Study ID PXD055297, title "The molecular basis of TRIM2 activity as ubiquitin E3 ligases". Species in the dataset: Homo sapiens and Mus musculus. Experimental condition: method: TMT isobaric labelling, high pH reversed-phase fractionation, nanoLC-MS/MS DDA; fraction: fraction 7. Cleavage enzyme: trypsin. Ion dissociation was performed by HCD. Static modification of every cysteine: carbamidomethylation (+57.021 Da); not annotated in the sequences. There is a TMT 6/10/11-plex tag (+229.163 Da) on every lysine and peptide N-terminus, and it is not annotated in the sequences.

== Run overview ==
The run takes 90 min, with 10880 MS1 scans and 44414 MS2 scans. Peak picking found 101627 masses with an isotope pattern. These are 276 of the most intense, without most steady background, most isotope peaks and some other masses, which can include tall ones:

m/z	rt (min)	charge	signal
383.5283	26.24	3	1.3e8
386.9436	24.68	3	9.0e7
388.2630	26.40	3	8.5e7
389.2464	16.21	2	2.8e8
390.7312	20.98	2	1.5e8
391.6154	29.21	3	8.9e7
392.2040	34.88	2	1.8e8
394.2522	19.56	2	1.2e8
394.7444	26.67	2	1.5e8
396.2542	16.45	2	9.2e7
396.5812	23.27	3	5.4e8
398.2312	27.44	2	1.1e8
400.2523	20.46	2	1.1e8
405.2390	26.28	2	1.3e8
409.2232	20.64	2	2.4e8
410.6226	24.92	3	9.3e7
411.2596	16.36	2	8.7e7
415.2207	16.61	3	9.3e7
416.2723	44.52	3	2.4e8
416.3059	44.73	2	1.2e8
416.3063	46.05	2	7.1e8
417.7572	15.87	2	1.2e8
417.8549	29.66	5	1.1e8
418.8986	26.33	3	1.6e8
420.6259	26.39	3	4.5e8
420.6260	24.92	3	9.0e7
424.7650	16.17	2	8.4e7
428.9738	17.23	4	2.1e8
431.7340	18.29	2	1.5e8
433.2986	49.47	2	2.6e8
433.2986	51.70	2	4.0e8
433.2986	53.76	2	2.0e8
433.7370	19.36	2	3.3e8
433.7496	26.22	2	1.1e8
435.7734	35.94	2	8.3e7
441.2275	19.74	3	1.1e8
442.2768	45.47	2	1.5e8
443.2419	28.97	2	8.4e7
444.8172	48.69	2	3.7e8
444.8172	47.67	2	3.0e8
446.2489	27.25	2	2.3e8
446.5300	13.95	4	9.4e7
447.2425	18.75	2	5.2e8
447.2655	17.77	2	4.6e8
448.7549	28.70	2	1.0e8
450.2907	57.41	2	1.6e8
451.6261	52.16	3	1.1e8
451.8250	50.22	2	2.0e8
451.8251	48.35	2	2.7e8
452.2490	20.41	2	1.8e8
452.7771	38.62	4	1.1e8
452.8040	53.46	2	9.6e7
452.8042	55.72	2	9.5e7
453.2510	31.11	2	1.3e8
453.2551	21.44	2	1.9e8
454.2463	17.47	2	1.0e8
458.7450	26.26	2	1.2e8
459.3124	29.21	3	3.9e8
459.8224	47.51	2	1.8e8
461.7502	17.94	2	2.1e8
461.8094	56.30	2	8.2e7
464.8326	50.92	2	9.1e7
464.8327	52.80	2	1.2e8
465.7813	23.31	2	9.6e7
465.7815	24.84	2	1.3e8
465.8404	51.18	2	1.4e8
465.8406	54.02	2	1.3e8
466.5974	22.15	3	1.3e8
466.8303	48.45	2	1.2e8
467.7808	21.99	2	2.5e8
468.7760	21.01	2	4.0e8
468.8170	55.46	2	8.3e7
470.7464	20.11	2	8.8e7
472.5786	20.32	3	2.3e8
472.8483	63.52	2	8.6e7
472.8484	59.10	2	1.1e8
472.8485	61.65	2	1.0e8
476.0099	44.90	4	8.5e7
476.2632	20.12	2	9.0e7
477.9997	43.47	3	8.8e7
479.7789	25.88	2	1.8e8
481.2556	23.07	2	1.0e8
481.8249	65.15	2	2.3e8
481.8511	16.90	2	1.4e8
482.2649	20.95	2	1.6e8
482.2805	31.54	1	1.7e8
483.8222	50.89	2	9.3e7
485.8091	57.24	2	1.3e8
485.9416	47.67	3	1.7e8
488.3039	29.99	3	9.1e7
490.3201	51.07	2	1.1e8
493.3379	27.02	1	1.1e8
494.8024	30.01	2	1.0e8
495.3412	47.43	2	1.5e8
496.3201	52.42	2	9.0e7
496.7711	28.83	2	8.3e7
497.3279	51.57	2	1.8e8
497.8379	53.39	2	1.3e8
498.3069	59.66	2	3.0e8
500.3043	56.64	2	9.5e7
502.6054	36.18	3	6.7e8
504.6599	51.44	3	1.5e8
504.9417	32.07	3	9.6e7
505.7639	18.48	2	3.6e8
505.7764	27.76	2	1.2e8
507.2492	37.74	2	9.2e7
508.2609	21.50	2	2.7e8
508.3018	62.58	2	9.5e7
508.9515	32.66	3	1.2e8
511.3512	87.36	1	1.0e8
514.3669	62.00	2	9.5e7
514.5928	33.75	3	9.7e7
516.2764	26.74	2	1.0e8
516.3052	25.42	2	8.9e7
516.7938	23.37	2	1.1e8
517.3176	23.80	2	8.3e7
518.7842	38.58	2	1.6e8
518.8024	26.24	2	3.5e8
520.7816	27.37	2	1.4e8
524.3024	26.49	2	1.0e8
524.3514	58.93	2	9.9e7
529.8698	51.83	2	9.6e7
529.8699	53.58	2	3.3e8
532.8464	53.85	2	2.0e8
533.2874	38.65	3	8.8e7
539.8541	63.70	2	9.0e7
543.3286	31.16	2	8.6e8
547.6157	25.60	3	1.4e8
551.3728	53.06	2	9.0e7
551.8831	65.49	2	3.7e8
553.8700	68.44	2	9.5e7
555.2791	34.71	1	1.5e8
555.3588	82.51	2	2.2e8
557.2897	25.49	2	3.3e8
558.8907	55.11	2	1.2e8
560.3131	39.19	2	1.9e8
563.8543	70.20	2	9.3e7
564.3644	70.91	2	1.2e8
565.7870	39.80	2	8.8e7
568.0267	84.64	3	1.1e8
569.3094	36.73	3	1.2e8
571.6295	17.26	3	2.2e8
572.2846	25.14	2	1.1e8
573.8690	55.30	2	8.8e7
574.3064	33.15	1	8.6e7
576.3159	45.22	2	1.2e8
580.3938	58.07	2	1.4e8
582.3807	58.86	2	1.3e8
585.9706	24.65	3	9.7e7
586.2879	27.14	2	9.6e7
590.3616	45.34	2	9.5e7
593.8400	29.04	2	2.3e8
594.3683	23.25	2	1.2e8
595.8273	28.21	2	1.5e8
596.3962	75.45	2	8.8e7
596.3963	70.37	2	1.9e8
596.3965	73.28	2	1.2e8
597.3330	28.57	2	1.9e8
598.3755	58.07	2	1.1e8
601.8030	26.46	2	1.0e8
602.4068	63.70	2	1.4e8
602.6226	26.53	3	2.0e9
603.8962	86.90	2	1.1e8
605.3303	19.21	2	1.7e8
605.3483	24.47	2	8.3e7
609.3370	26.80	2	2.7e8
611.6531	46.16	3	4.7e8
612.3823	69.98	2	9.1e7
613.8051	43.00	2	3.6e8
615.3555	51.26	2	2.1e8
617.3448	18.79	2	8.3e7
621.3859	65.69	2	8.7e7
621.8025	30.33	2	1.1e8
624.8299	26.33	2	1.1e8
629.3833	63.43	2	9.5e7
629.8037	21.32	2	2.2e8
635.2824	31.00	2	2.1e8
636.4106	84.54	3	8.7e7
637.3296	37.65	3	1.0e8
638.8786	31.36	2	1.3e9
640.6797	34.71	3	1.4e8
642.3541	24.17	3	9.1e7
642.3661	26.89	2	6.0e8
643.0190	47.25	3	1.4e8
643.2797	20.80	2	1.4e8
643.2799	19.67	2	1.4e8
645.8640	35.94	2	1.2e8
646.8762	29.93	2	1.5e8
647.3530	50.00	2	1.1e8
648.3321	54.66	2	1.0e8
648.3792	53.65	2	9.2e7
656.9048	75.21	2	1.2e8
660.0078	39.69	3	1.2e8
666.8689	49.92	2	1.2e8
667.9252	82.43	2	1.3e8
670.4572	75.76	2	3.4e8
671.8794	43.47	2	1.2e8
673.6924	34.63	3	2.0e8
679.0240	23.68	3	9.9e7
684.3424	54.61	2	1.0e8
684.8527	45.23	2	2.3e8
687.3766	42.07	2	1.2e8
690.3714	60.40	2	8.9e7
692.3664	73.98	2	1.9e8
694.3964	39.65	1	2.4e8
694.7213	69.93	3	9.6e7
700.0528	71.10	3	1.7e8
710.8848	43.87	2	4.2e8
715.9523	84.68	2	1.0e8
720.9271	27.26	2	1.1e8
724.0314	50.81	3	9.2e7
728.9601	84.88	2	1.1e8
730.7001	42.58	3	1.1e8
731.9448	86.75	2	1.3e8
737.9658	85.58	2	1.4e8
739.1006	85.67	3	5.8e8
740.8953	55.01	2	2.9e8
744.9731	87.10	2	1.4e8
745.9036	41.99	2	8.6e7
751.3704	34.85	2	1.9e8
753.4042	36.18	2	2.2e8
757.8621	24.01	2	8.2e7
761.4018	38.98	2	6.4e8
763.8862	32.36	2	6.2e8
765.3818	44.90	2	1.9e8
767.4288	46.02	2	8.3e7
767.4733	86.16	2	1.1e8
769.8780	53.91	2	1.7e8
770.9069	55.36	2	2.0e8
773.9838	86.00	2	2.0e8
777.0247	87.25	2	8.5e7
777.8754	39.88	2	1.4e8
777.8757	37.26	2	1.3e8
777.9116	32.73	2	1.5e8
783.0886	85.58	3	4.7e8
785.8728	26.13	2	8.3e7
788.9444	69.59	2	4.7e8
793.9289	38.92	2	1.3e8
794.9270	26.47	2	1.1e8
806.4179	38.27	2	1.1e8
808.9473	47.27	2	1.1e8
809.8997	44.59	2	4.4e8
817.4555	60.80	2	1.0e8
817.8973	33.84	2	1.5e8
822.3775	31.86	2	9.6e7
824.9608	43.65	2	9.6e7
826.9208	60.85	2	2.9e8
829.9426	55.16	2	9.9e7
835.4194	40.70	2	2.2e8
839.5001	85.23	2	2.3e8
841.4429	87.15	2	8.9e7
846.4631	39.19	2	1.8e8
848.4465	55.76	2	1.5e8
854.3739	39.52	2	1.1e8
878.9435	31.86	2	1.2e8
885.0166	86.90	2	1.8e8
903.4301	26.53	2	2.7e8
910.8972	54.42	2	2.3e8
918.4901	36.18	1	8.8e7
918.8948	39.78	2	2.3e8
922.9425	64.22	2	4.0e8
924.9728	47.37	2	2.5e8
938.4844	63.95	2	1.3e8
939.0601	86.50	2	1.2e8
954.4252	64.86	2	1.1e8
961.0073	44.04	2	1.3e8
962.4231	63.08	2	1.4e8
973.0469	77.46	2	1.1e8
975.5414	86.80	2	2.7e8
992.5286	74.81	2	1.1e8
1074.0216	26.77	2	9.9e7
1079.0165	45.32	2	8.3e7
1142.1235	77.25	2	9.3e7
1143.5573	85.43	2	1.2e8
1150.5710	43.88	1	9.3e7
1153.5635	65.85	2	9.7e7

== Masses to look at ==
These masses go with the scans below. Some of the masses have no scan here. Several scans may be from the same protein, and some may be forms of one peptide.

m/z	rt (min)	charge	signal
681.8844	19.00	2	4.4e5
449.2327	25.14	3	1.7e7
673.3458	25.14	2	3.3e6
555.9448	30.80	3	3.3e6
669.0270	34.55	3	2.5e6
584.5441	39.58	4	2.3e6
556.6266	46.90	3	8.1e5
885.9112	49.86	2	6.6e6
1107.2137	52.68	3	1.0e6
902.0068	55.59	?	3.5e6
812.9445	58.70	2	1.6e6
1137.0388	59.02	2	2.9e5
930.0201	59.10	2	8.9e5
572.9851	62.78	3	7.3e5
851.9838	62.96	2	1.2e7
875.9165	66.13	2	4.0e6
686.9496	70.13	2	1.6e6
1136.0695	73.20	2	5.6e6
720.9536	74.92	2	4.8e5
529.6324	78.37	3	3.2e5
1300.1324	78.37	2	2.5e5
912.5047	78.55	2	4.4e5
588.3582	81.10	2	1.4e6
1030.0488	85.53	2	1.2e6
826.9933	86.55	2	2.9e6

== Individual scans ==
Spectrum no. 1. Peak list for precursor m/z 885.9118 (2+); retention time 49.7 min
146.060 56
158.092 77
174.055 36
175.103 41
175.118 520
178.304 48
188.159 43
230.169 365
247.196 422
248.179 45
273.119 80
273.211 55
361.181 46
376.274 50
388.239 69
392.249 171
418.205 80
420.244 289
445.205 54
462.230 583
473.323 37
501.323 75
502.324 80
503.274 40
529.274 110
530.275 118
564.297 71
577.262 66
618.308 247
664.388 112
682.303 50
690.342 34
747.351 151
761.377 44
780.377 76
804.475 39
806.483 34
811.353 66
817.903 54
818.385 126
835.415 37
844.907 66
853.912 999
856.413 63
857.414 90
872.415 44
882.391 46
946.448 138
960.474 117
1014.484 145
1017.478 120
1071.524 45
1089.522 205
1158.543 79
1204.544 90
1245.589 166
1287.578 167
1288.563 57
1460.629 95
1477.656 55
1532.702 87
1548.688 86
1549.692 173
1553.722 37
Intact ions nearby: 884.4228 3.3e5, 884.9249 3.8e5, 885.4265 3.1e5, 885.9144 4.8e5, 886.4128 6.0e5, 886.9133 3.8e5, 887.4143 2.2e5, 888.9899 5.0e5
Candidates, best first:
- W[Trp->Kynurenin]M[Oxidation]DEAQALDTADR - 0.90
From: N-alpha-acetyltransferase 15, NatA auxiliary subunit (Naa15, Q80UM3)
Assigned peaks:
175.118 y1
361.181 y3
462.230 y4
577.262 y5
690.342 y6
761.377 y7
960.474 y9
1089.522 y10
1204.544 y11
420.244 b1
682.303 b3
811.353 b4
882.391 b5
158.092 y1-NH3
273.119 y2-NH3
445.205 y4-NH3
872.415 y8-NH3
1071.524 y10-H2O
1287.578 y12-CH4SO
618.308 b3-CH4SO
747.351 b4-CH4SO
818.385 b5-CH4SO
946.448 b6-CH4SO
1017.478 b7-CH4SO
1245.589 b9-CH4SO
1532.702 b12-CH4SO
392.249 a1
853.912 p-CH4SO^2
230.169 whole tag

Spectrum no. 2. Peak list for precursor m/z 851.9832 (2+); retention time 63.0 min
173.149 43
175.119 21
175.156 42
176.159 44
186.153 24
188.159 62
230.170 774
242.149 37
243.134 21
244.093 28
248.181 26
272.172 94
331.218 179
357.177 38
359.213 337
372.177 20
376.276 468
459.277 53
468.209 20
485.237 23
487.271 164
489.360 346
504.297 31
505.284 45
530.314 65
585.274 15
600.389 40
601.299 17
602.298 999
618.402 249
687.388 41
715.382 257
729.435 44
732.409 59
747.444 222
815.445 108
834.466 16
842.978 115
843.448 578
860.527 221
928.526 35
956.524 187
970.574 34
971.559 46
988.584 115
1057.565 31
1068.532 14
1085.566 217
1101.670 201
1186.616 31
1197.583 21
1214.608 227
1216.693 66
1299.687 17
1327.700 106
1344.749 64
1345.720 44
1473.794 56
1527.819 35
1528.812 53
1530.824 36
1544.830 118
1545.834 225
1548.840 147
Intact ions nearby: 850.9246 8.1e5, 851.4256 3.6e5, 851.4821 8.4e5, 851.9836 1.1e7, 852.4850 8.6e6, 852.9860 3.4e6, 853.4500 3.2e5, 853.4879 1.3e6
Candidates, best first:
- EQDLQLEELK - 0.99
From: General vesicular transport factor p115 (Uso1, Q9Z1Z0)
Assigned peaks:
376.276 y1
489.360 y2
618.402 y3
747.444 y4
860.527 y5
988.584 y6
1101.670 y7
1216.693 y8
1344.749 y9
359.213 b1
487.271 b2
602.298 b3
715.382 b4
843.448 b5
956.524 b6
1085.566 b7
1214.608 b8
1327.700 b9
600.389 y3-H2O
729.435 y4-H2O
970.574 y6-H2O
971.559 y6-NH3
585.274 b3-NH3
1068.532 b7-NH3
1197.583 b8-NH3
331.218 a1
459.277 a2
687.388 a4
815.445 a5
928.526 a6
1057.565 a7
1186.616 a8
842.978 p-H2O^2
242.149 int LQ
243.134 int LE
244.093 int QD
357.177 int QDL
372.177 int LEE
485.237 int QDLQ
230.170 whole tag

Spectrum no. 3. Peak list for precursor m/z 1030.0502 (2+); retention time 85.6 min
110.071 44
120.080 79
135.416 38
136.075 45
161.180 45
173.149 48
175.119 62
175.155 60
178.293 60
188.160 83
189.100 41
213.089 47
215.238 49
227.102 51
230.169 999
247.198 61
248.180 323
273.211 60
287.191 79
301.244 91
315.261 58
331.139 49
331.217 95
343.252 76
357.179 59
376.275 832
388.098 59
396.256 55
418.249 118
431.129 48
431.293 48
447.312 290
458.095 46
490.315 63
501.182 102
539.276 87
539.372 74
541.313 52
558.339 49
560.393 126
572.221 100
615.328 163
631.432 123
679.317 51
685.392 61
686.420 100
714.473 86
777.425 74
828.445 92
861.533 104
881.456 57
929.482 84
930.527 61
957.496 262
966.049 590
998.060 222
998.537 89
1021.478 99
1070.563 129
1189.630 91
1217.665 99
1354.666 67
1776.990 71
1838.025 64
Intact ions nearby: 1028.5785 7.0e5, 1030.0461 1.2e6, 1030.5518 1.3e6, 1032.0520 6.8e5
Candidates, best first:
- TSM[Oxidation]NVNEIFM[Oxidation]AIAK - 0.99
From: Ras-related protein Rab-5A (Rab5a, Q9CQD1)
Assigned peaks:
376.275 y1
447.312 y2
560.393 y3
631.432 y4
331.217 b1
418.249 b2
1021.478 b7
714.473 y5-CH4SO
861.533 y6-CH4SO
615.328 b4-CH4SO
1070.563 b8-CH4SO
120.080 Imm-F
230.169 whole tag

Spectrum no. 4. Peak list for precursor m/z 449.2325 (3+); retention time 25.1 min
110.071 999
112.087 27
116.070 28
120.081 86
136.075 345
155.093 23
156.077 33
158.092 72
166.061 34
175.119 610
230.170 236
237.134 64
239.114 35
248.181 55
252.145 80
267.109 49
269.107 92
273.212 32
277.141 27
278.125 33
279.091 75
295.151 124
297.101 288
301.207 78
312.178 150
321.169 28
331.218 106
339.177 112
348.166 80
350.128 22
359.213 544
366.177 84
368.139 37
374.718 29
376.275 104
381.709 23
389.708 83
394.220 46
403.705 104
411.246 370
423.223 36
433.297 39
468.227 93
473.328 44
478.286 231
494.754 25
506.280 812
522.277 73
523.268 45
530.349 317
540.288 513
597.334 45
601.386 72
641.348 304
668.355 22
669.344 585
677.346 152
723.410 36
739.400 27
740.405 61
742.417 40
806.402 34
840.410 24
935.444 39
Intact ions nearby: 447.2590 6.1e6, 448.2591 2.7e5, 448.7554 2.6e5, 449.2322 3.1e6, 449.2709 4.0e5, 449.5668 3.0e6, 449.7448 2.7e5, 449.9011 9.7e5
Candidates, best first:
- EFYHEVHR - 0.99
From: Pre-mRNA-processing-splicing factor 8 (Prpf8, Q99PV0)
Assigned peaks:
175.119 y1
312.178 y2
411.246 y3
540.288 y4
677.346 y5
339.177 y5^2
840.410 y6
359.213 b1
506.280 b2
669.344 b3
806.402 b4
403.705 b4^2
935.444 b5
468.227 b5^2
158.092 y1-NH3
295.151 y2-NH3
394.220 y3-NH3
522.277 y4-H2O
331.218 a1
478.286 a2
641.348 a3
237.134 int VH
239.114 int HE-CO
267.109 int HE
348.166 int HEV-H2O
366.177 int HEV
110.071 Imm-H
112.087 Imm-R-NH3
120.081 Imm-F
136.075 Imm-Y
230.170 whole tag

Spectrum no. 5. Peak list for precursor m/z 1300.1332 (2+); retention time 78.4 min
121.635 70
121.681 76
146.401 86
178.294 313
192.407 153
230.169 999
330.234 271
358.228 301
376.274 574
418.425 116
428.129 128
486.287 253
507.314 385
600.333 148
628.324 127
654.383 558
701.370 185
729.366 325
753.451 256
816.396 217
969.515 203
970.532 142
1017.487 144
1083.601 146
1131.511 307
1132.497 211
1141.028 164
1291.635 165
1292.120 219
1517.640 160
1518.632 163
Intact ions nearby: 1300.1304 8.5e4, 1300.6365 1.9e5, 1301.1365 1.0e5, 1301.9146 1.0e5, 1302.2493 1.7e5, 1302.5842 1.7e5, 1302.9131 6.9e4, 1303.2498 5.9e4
Candidates, best first:
- QQNESAEDEQELSEVFMK - 0.99
From: DNA-directed RNA polymerase II subunit RPB4 (Polr2d, Q9D7M8)
Assigned peaks:
376.274 y1
507.314 y2
654.383 y3
753.451 y4
969.515 y6
358.228 b1
486.287 b2
600.333 b3
729.366 b4
816.396 b5
1131.511 b8
1517.640 b11
330.234 a1
1291.635 p-NH3^2
230.169 whole tag
1518.632 b11+i

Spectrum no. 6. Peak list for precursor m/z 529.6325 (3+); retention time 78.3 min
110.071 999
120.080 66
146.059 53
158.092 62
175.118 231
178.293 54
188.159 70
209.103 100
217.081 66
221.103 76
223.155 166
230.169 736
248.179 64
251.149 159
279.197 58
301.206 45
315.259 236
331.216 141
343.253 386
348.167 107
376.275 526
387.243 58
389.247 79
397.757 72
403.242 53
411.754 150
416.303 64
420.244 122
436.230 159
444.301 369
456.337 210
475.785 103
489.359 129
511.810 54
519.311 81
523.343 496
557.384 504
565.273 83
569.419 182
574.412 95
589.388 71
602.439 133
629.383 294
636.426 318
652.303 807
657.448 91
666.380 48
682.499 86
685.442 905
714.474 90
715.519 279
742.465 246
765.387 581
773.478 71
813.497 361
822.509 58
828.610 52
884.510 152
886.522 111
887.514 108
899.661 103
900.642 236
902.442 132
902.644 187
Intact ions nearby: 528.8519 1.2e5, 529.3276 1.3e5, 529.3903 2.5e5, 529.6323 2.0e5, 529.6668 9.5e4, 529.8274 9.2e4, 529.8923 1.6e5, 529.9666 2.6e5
Candidates, best first:
- TILQHLSEAW[Trp->Kynurenin]R - 0.90
From: Pre-mRNA-processing-splicing factor 8 (Prpf8, Q99PV0)
Assigned peaks:
175.118 y1
436.230 y3
565.273 y4
652.303 y5
765.387 y6
902.442 y7
331.216 b1
444.301 b2
557.384 b3
685.442 b4
822.509 b5
411.754 b5^2
511.810 b7^2
158.092 y1-NH3
348.167 y2-NH3
403.242 b5-NH3^2
416.303 a2
657.448 a4
217.081 int SE
223.155 int HL-CO
251.149 int HL
110.071 Imm-H
230.169 whole tag

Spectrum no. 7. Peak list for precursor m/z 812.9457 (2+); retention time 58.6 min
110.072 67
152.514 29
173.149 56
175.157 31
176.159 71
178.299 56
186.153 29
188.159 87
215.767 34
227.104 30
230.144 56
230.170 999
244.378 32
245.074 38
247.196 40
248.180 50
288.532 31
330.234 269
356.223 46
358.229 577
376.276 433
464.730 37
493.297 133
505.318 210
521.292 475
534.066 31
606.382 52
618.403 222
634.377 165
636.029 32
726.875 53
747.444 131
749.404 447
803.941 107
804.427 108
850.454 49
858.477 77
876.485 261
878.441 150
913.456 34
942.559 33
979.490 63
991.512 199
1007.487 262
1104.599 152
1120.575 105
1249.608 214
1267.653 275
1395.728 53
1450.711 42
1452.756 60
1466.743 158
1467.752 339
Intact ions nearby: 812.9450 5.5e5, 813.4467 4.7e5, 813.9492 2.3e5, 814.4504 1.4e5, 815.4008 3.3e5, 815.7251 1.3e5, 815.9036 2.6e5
Candidates, best first:
- QYIDEELEK - 0.99
From: Histone-lysine N-methyltransferase SETDB1 (Setdb1, O88974)
Assigned peaks:
376.276 y1
505.318 y2
618.403 y3
747.444 y4
876.485 y5
991.512 y6
1104.599 y7
1267.653 y8
358.229 b1
521.292 b2
634.377 b3
749.404 b4
878.441 b5
1007.487 b6
1120.575 b7
1249.608 b8
858.477 y5-H2O
330.234 a1
493.297 a2
606.382 a3
850.454 a5
979.490 a6
803.941 p-H2O^2
804.427 p-NH3^2
230.170 whole tag

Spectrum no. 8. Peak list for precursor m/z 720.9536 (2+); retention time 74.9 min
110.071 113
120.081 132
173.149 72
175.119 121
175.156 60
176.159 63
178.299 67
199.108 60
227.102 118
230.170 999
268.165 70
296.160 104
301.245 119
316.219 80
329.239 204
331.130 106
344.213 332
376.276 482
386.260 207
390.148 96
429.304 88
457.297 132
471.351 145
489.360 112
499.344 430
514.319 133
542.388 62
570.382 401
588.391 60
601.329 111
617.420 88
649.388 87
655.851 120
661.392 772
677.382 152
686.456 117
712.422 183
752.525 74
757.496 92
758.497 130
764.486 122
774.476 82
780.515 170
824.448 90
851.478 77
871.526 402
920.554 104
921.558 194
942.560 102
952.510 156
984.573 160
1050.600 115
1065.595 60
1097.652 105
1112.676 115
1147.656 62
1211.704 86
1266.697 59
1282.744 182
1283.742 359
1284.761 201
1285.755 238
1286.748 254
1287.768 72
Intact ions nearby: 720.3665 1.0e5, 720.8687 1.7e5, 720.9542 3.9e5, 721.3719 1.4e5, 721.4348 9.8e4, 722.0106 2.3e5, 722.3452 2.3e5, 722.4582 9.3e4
Candidates, best first:
- VGLAPLPGMK - 0.99
From: Receptor-type tyrosine-protein phosphatase gamma (Ptprg, Q05909)
Assigned peaks:
376.276 y1
661.392 y4
774.476 y5
871.526 y6
942.560 y7
1112.676 y9
329.239 b1
386.260 b2
499.344 b3
570.382 b4
780.515 b6
301.245 a1
471.351 a3
542.388 a4
752.525 a6
268.165 int LPG
230.170 whole tag

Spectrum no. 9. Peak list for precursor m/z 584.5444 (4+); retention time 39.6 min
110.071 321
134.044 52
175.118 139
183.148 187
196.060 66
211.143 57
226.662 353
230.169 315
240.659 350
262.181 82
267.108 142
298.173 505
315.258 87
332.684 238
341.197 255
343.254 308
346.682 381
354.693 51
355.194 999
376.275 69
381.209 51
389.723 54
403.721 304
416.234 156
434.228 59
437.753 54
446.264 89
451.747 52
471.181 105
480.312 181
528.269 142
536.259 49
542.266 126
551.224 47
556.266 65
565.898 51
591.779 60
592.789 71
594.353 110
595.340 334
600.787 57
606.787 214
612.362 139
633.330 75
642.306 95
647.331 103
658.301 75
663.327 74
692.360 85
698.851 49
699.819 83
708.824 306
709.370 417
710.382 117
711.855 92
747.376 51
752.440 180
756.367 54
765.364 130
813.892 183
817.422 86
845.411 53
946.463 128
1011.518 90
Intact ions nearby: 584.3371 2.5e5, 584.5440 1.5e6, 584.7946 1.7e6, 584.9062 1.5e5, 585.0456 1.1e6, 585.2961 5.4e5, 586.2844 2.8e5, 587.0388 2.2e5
Candidates, best first:
- LHDNPLTDENKEHEAD - 0.99
From: N-alpha-acetyltransferase 15, NatA auxiliary subunit (Naa15, Q80UM3)
Assigned peaks:
134.044 y1
471.181 y4
600.787 y8^2
658.301 y9^2
708.824 y10^2
765.364 y11^2
813.892 y12^2
343.254 b1
480.312 b2
240.659 b2^2
595.340 b3
298.173 b3^2
355.194 b4^2
403.721 b5^2
591.779 y8-H2O^2
699.819 y10-H2O^2
756.367 y11-H2O^2
692.360 b4-NH3
346.682 b4-NH3^2
451.747 b6-NH3^2
315.258 a1
183.148 int PL-CO
211.143 int PL
267.108 int EH
110.071 Imm-H
230.169 whole tag

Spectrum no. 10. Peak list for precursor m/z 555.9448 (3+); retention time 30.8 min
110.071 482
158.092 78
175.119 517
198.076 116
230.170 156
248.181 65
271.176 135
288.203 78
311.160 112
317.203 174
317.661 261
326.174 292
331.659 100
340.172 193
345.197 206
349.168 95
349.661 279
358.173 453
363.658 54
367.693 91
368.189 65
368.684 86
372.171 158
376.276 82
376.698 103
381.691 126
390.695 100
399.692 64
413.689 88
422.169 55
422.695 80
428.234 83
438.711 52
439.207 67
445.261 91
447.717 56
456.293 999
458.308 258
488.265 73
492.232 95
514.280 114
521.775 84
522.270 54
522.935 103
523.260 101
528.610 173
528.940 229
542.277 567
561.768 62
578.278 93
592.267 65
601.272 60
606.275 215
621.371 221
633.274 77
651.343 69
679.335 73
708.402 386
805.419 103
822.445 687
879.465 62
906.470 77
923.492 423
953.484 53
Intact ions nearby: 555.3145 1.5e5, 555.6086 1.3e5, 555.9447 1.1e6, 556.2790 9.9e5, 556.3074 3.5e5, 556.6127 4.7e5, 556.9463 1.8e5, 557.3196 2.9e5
Candidates, best first:
- DM[Oxidation]NHTNSYGIIR - 0.99
From: Pre-mRNA-processing-splicing factor 8 (Prpf8, Q99PV0)
Assigned peaks:
175.119 y1
288.203 y2
458.308 y4
621.371 y5
708.402 y6
822.445 y7
923.492 y8
345.197 b1
492.232 b2
606.275 b3
372.171 b4^2
422.695 b5^2
633.274 b9^2
158.092 y1-NH3
271.176 y2-NH3
805.419 y7-NH3
906.470 y8-NH3
521.775 y9-H2O^2
522.270 y9-NH3^2
428.234 b2-CH4SO
542.277 b3-CH4SO
679.335 b4-CH4SO
363.658 b4-NH3^2
413.689 b5-H2O^2
317.203 a1
578.278 a3
422.169 int NSYG
110.071 Imm-H
230.170 whole tag

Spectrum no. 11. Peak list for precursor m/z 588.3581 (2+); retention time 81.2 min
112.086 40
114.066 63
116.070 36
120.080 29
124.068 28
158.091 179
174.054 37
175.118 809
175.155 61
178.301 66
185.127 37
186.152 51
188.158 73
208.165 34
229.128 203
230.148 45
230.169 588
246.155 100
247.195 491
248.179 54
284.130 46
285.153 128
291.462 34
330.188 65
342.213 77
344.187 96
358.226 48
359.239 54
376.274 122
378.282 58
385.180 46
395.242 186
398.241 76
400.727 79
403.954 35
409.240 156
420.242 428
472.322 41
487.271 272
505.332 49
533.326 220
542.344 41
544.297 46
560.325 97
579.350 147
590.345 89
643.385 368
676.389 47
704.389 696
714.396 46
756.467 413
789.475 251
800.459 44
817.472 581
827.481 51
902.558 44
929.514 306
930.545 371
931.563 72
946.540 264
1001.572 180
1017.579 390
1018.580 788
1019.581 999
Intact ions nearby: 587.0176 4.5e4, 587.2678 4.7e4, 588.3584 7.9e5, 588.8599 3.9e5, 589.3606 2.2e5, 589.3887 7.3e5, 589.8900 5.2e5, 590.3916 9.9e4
Candidates, best first:
- W[Trp->Kynurenin]LGNLLAR - 0.90
From: Pre-mRNA-processing-splicing factor 8 (Prpf8, Q99PV0)
Assigned peaks:
175.118 y1
246.155 y2
359.239 y3
472.322 y4
643.385 y6
756.467 y7
420.242 b1
533.326 b2
590.345 b3
704.389 b4
817.472 b5
158.091 y1-NH3
229.128 y2-NH3
342.213 y3-NH3
505.332 a2
789.475 a5
579.350 p-H2O^2
185.127 int LA
285.153 int LGN
112.086 Imm-R-NH3
230.169 whole tag

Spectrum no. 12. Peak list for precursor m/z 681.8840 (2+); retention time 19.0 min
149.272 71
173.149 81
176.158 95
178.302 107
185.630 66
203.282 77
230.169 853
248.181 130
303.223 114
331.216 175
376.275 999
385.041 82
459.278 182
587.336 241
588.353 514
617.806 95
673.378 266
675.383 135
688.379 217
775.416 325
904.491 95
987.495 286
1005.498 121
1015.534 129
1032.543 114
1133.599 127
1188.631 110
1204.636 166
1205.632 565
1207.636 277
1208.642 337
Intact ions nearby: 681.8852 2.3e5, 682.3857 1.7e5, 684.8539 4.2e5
Candidates, best first:
- TQQTSPDK - 0.99
From: N-alpha-acetyltransferase 15, NatA auxiliary subunit (Naa15, Q80UM3)
Assigned peaks:
376.275 y1
588.353 y3
675.383 y4
904.491 y6
1032.543 y7
331.216 b1
459.278 b2
587.336 b3
688.379 b4
775.416 b5
987.495 b7
1015.534 y7-NH3
303.223 a1
673.378 p-NH3^2
230.169 whole tag

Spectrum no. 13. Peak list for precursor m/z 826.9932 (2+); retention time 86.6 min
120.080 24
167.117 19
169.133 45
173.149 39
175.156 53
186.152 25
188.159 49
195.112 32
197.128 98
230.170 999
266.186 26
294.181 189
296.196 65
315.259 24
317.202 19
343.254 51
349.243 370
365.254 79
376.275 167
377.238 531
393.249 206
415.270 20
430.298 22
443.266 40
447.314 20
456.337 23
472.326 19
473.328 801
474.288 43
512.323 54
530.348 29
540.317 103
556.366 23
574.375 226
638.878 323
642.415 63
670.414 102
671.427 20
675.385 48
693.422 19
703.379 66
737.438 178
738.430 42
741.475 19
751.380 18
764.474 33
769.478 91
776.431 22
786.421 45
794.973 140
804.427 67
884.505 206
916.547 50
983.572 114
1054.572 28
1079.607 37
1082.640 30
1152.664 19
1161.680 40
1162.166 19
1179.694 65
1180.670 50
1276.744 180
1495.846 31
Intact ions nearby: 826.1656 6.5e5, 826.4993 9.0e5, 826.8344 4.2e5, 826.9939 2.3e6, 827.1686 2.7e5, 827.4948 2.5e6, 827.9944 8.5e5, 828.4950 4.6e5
Candidates, best first:
- FPPVVFYTPK - 0.99
From: Pre-mRNA-processing-splicing factor 8 (Prpf8, Q99PV0)
Assigned peaks:
376.275 y1
473.328 y2
574.375 y3
737.438 y4
884.505 y5
983.572 y6
1082.640 y7
1179.694 y8
1276.744 y9
638.878 y9^2
377.238 b1
474.288 b2
670.414 b4
769.478 b5
916.547 b6
1079.607 b7
556.366 y3-H2O
1161.680 y8-H2O
349.243 a1
642.415 a4
167.117 int PP-CO
169.133 int PV-CO
195.112 int PP
197.128 int PV
294.181 int PPV
296.196 int PVV
393.249 int PPVV
443.266 int PVVF
540.317 int PPVVF
703.379 int PPVVFY
120.080 Imm-F
230.170 whole tag

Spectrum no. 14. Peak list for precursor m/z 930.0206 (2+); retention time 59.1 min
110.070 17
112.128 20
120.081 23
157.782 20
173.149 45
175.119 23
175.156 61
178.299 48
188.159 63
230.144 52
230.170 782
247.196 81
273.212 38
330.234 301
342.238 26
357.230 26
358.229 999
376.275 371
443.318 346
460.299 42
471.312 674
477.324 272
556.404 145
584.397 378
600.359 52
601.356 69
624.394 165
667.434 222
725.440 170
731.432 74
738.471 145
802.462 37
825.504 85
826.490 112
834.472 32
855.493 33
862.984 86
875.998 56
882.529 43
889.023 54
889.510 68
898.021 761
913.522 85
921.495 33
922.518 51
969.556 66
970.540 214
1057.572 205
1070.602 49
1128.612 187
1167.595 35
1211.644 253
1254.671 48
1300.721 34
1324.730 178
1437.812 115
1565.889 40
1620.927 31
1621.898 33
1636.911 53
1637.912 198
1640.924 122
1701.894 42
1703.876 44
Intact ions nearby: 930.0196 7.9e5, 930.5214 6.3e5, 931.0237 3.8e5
Candidates, best first:
- QILM[Oxidation]ASGSTTFTK - 0.99
From: Pre-mRNA-processing-splicing factor 8 (Prpf8, Q99PV0)
Assigned peaks:
376.275 y1
477.324 y2
624.394 y3
725.440 y4
826.490 y5
913.522 y6
970.540 y7
1057.572 y8
1128.612 y9
358.229 b1
471.312 b2
584.397 b3
731.432 b4
802.462 b5
889.510 b6
460.299 y2-NH3
1211.644 y10-CH4SO
1324.730 y11-CH4SO
1437.812 y12-CH4SO
667.434 b4-CH4SO
738.471 b5-CH4SO
825.504 b6-CH4SO
882.529 b7-CH4SO
969.556 b8-CH4SO
1070.602 b9-CH4SO
330.234 a1
443.318 a2
556.404 a3
898.021 p-CH4SO^2
120.081 Imm-F
230.170 whole tag

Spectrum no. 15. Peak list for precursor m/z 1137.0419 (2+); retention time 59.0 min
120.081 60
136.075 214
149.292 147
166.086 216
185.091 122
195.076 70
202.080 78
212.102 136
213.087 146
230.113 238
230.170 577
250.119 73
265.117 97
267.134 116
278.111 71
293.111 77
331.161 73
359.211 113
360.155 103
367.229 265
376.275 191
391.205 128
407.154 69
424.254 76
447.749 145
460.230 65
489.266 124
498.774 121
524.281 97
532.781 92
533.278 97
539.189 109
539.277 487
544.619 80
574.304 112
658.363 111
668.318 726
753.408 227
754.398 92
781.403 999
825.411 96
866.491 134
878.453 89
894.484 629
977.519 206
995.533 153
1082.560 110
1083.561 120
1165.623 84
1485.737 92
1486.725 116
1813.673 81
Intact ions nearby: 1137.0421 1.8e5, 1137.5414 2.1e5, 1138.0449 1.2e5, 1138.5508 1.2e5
Candidates, best first:
- HGDEIITSTTSNYETQTF - 0.99
From: Pre-mRNA-processing-splicing factor 8 (Prpf8, Q99PV0)
Assigned peaks:
166.086 y1
267.134 y2
367.229 b1
424.254 b2
539.277 b3
668.318 b4
781.403 b5
894.484 b6
995.533 b7
1082.560 b8
1485.737 b12
977.519 b7-H2O
753.408 a5
866.491 a6
202.080 int SN
212.102 int TQ-H2O
230.113 int TQ
250.119 int NY-CO
265.117 int YE-CO
278.111 int NY
293.111 int YE
331.161 int TQT
407.154 int NYE
120.081 Imm-F
136.075 Imm-Y
230.170 whole tag
1083.561 b8+i

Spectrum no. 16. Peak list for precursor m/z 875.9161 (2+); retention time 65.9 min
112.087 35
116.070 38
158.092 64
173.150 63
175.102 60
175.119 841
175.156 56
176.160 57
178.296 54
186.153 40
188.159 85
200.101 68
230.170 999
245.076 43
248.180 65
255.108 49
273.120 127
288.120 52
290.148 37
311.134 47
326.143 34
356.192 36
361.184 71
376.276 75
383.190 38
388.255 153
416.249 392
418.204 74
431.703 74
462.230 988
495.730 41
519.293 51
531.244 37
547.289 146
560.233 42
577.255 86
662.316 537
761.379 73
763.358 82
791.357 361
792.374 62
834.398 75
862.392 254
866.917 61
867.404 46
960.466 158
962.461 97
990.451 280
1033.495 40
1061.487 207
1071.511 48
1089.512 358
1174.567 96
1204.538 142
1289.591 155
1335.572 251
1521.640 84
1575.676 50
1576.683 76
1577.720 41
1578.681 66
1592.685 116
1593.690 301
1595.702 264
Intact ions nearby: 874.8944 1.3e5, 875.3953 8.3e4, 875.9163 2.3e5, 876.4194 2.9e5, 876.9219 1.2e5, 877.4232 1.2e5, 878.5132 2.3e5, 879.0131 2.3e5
Against scan 1, the neutral mass is about 19.99 Da lighter. The peaks in common include scan 1's y1, y3, y4, y5, y7, y9, y10 and y11. Shifted by that mass: scan 1's b3 to 662.316, b4 to 791.357, b5 to 862.392.
Candidates, best first:
- WMDEAQALDTADR - 0.99
From: N-alpha-acetyltransferase 15, NatA auxiliary subunit (Naa15, Q80UM3)
Assigned peaks:
175.119 y1
290.148 y2
361.184 y3
462.230 y4
577.255 y5
761.379 y7
960.466 y9
1089.512 y10
1204.538 y11
1335.572 y12
416.249 b1
547.289 b2
662.316 b3
791.357 b4
862.392 b5
990.451 b6
1061.487 b7
1174.567 b8
1289.591 b9
158.092 y1-NH3
273.120 y2-NH3
560.233 y5-NH3
1071.511 y10-H2O
388.255 a1
519.293 a2
763.358 a4
834.398 a5
962.461 a6
1033.495 a7
866.917 p-H2O^2
867.404 p-NH3^2
200.101 int AQ
245.076 int DE
288.120 int DTA
112.087 Imm-R-NH3
230.170 whole tag

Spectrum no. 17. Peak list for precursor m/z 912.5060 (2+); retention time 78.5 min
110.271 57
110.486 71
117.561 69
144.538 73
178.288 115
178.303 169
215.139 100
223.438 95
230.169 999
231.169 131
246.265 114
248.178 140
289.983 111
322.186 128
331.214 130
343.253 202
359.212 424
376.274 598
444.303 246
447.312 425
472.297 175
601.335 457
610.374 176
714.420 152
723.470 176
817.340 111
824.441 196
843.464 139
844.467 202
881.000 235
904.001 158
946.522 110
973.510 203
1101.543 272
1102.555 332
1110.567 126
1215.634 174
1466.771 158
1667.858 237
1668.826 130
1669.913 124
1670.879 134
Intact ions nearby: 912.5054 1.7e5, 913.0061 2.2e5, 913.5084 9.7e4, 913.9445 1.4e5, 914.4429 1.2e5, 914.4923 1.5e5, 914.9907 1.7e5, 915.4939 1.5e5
Candidates, best first:
- ELELEEELYAK - 0.99
From: Piezo-type mechanosensitive ion channel component 1 (Piezo1, E2JF22)
Assigned peaks:
376.274 y1
447.312 y2
610.374 y3
359.212 b1
472.297 b2
601.335 b3
714.420 b4
843.464 b5
1101.543 b7
331.214 a1
444.303 a2
230.169 whole tag
1102.555 b7+i

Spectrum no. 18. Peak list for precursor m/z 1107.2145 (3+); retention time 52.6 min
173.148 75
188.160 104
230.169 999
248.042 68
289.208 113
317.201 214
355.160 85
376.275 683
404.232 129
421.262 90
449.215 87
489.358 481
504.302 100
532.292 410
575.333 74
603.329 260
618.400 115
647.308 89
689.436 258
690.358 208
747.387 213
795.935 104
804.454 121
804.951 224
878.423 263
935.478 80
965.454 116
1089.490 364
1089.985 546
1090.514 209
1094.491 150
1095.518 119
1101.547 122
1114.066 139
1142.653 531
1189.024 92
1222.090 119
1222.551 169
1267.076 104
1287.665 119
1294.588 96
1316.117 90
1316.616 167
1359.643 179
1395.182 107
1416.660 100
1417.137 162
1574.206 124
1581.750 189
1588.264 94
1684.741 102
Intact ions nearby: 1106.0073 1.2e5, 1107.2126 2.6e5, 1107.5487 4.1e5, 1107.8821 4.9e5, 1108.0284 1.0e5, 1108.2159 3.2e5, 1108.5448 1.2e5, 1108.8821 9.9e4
Candidates, best first:
- SSQASGMSEQASATCPPRDPEQVAELK - 0.99
From: General vesicular transport factor p115 (Uso1, Q9Z1Z0)
Assigned peaks:
376.275 y1
489.358 y2
618.400 y3
689.436 y4
1142.653 y8
804.454 y12^2
317.201 b1
404.232 b2
532.292 b3
603.329 b4
690.358 b5
747.387 b6
878.423 b7
965.454 b8
1094.491 b9
1222.551 b10
1089.490 b19^2
795.935 y12-NH3^2
289.208 a1
504.302 a3
575.333 a4
1101.547 p-NH3^3
355.160 int PEQ
230.169 whole tag
804.951 y12^2+i
1089.985 b19^2+i

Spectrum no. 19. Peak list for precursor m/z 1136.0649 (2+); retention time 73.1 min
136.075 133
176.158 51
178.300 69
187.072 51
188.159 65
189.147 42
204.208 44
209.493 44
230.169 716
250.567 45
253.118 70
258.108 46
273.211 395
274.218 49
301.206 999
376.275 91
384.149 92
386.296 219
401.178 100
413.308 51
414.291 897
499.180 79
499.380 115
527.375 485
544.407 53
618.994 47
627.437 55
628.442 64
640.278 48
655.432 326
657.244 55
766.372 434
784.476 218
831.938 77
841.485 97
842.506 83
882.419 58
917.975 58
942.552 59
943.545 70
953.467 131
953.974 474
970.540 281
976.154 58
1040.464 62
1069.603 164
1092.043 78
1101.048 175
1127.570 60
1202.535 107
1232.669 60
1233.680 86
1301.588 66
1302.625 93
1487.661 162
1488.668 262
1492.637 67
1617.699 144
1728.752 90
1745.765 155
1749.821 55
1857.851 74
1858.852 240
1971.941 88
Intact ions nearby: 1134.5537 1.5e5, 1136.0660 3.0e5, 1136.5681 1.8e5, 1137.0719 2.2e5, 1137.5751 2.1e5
Candidates, best first:
- ALLQEGEVYSADREDLYA - 0.99
From: Pre-mRNA-processing-splicing factor 8 (Prpf8, Q99PV0)
Assigned peaks:
253.118 y2
766.372 y6
1202.535 y10
1301.588 y11
1487.661 y13
1857.851 y16
301.206 b1
414.291 b2
527.375 b3
655.432 b4
784.476 b5
970.540 b7
1069.603 b8
1232.669 b9
953.467 b15^2
273.211 a1
386.296 a2
499.380 a3
627.437 a4
187.072 int EG
258.108 int QE
401.178 int DRE
136.075 Imm-Y
230.169 whole tag
1233.680 b9+i
1488.668 y13+i

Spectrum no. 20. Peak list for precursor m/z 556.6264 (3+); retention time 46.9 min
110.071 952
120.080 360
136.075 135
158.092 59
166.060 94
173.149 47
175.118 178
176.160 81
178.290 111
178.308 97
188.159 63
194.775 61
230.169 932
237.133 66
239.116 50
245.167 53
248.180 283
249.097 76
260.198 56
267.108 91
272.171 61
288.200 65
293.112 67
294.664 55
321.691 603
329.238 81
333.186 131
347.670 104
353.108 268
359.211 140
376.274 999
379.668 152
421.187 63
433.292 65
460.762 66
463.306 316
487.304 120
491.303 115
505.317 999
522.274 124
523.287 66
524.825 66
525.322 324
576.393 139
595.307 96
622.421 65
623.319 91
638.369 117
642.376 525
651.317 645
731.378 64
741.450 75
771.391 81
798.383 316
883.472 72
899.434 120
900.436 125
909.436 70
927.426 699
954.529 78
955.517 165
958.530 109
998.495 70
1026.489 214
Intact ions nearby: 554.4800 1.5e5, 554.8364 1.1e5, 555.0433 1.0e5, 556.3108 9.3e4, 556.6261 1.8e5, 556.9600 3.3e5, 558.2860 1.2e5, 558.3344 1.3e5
Candidates, best first:
- EYEFEVHEK - 0.99
From: Endothelin-converting enzyme-like 1 (Ecel1, Q9JMI0)
Assigned peaks:
376.274 y1
505.317 y2
642.376 y3
321.691 y3^2
359.211 b1
522.274 b2
651.317 b3
798.383 b4
927.426 b5
1026.489 b6
487.304 y2-H2O
623.319 a3
899.434 a5
998.495 a6
237.133 int VH
249.097 int HE-H2O
267.108 int HE
293.112 int YE
110.071 Imm-H
120.080 Imm-F
136.075 Imm-Y
230.169 whole tag
900.436 a5+i

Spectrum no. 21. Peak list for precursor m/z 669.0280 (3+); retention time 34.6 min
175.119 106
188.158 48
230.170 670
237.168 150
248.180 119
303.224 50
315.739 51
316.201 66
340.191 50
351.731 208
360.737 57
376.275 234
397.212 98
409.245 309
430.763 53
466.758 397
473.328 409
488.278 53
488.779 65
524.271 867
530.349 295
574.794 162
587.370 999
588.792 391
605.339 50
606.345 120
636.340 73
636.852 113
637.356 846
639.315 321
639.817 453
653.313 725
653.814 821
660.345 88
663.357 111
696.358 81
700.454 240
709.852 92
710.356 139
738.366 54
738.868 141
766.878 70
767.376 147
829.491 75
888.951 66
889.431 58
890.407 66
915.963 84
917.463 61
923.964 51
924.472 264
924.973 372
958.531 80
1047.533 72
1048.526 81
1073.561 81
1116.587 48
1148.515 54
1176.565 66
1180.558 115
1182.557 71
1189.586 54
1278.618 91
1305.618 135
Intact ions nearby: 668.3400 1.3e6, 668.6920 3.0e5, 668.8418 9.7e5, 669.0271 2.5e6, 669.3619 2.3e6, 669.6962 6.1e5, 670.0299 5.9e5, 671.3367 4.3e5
Candidates, best first:
- KDDDDEEIGGPK - 0.99
From: N-alpha-acetyltransferase 15, NatA auxiliary subunit (Naa15, Q80UM3)
Assigned peaks:
376.275 y1
473.328 y2
237.168 y2^2
530.349 y3
587.370 y4
700.454 y5
829.491 y6
958.531 y7
1073.561 y8
351.731 b2^2
409.245 b3^2
466.758 b4^2
1047.533 b5
524.271 b5^2
588.792 b6^2
1305.618 b7
653.313 b7^2
709.852 b8^2
738.366 b9^2
766.878 b10^2
663.357 p-NH3^3
230.170 whole tag
653.814 b7^2+i
710.356 b8^2+i

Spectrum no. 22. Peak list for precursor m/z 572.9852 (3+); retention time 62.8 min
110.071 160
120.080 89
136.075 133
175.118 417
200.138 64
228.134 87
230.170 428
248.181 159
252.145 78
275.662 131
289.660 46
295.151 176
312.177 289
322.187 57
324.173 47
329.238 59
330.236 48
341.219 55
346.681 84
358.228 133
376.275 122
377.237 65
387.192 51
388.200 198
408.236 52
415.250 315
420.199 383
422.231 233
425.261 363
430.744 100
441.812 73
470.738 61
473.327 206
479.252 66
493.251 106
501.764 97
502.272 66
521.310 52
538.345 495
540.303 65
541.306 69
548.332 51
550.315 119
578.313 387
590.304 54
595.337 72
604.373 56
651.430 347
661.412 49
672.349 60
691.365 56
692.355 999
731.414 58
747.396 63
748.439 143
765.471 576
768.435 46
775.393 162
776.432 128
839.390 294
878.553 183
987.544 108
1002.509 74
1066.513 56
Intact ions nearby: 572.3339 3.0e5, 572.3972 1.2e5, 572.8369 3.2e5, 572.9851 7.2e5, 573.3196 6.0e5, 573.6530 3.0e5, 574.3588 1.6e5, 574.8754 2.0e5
Candidates, best first:
- QGYNM[Oxidation]LNLLIHR - 0.99
From: Pre-mRNA-processing-splicing factor 8 (Prpf8, Q99PV0)
Assigned peaks:
175.118 y1
312.177 y2
425.261 y3
538.345 y4
651.430 y5
765.471 y6
878.553 y7
358.228 b1
415.250 b2
578.313 b3
692.355 b4
839.390 b5
1066.513 b7
295.151 y2-NH3
408.236 y3-NH3
748.439 y6-NH3
775.393 b5-CH4SO
330.236 a1
550.315 a3
200.138 int LN-CO
228.134 int LN
341.219 int LNL
110.071 Imm-H
136.075 Imm-Y
230.170 whole tag

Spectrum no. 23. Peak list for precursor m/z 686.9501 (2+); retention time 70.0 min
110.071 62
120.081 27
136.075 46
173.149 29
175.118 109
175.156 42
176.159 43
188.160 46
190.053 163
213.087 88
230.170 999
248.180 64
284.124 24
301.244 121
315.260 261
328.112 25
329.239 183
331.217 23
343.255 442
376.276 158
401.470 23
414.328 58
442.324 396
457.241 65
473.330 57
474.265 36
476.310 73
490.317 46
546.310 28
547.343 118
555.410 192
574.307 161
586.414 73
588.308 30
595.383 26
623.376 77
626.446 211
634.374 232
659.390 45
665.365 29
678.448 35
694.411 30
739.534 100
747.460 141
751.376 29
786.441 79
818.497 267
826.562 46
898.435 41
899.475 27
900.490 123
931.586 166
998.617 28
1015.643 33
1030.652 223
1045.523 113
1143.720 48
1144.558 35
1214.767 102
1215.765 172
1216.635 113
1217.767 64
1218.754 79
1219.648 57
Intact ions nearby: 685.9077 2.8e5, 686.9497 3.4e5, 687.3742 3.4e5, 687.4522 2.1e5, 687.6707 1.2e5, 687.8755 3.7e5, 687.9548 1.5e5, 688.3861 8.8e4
Candidates, best first:
- IVIALSGNK - 0.99
From: Ras-related protein Rab-5A (Rab5a, Q9CQD1)
Assigned peaks:
376.276 y1
490.317 y2
547.343 y3
634.374 y4
747.460 y5
818.497 y6
931.586 y7
1030.652 y8
343.255 b1
442.324 b2
555.410 b3
626.446 b4
739.534 b5
826.562 b6
315.260 a1
414.328 a2
230.170 whole tag

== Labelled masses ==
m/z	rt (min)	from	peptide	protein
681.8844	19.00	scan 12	TQQTSPDK	Naa15
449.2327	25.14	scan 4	EFYHEVHR	Prpf8
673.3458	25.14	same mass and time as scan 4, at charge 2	EFYHEVHR	Prpf8
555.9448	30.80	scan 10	DM[Oxidation]NHTNSYGIIR	Prpf8
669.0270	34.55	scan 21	KDDDDEEIGGPK	Naa15
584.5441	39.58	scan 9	LHDNPLTDENKEHEAD	Naa15
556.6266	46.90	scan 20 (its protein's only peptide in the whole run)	EYEFEVHEK	Ecel1 (rests on one peptide)
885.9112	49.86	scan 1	W[Trp->Kynurenin]M[Oxidation]DEAQALDTADR	Naa15
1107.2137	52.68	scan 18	SSQASGMSEQASATCPPRDPEQVAELK	Uso1
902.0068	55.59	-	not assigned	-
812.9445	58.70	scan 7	QYIDEELEK	Setdb1
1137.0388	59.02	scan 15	HGDEIITSTTSNYETQTF	Prpf8
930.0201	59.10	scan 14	QILM[Oxidation]ASGSTTFTK	Prpf8
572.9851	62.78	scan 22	QGYNM[Oxidation]LNLLIHR	Prpf8
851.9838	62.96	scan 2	EQDLQLEELK	Uso1
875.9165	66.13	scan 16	WMDEAQALDTADR	Naa15
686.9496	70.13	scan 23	IVIALSGNK	Rab5a
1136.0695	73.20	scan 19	ALLQEGEVYSADREDLYA	Prpf8
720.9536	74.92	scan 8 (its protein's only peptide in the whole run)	VGLAPLPGMK	Ptprg (rests on one peptide)
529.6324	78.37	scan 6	TILQHLSEAW[Trp->Kynurenin]R	Prpf8
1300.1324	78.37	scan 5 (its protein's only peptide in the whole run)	QQNESAEDEQELSEVFMK	Polr2d (rests on one peptide)
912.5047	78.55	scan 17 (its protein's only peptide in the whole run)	ELELEEELYAK	Piezo1 (rests on one peptide)
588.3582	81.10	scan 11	W[Trp->Kynurenin]LGNLLAR	Prpf8
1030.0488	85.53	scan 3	TSM[Oxidation]NVNEIFM[Oxidation]AIAK	Rab5a
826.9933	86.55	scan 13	FPPVVFYTPK	Prpf8

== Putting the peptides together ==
- Scans 1, 9, 12, 16 and 21: 4 peptides of N-alpha-acetyltransferase 15, NatA auxiliary subunit (Naa15, Q80UM3). These scans cover residues 177-184, 430-442, 568-583 and 628-639 of its 865 residues.
- Scans 2 and 18: 2 peptides of General vesicular transport factor p115 (Uso1, Q9Z1Z0). These scans cover residues 661-670 and 765-791 of its 959 residues.
- Scans 3 and 23: 2 peptides of Ras-related protein Rab-5A (Rab5a, Q9CQD1). These scans cover residues 126-134 and 166-179 of its 215 residues.
- Scans 4, 6, 10, 11, 13, 14, 15, 19 and 22: 9 peptides of Pre-mRNA-processing-splicing factor 8 (Prpf8, Q99PV0). These scans cover residues 499-510, 651-658, 708-718, 1021-1032, 1246-1258, 1311-1320, 2050-2067, 2303-2310 and 2318-2335 of its 2335 residues.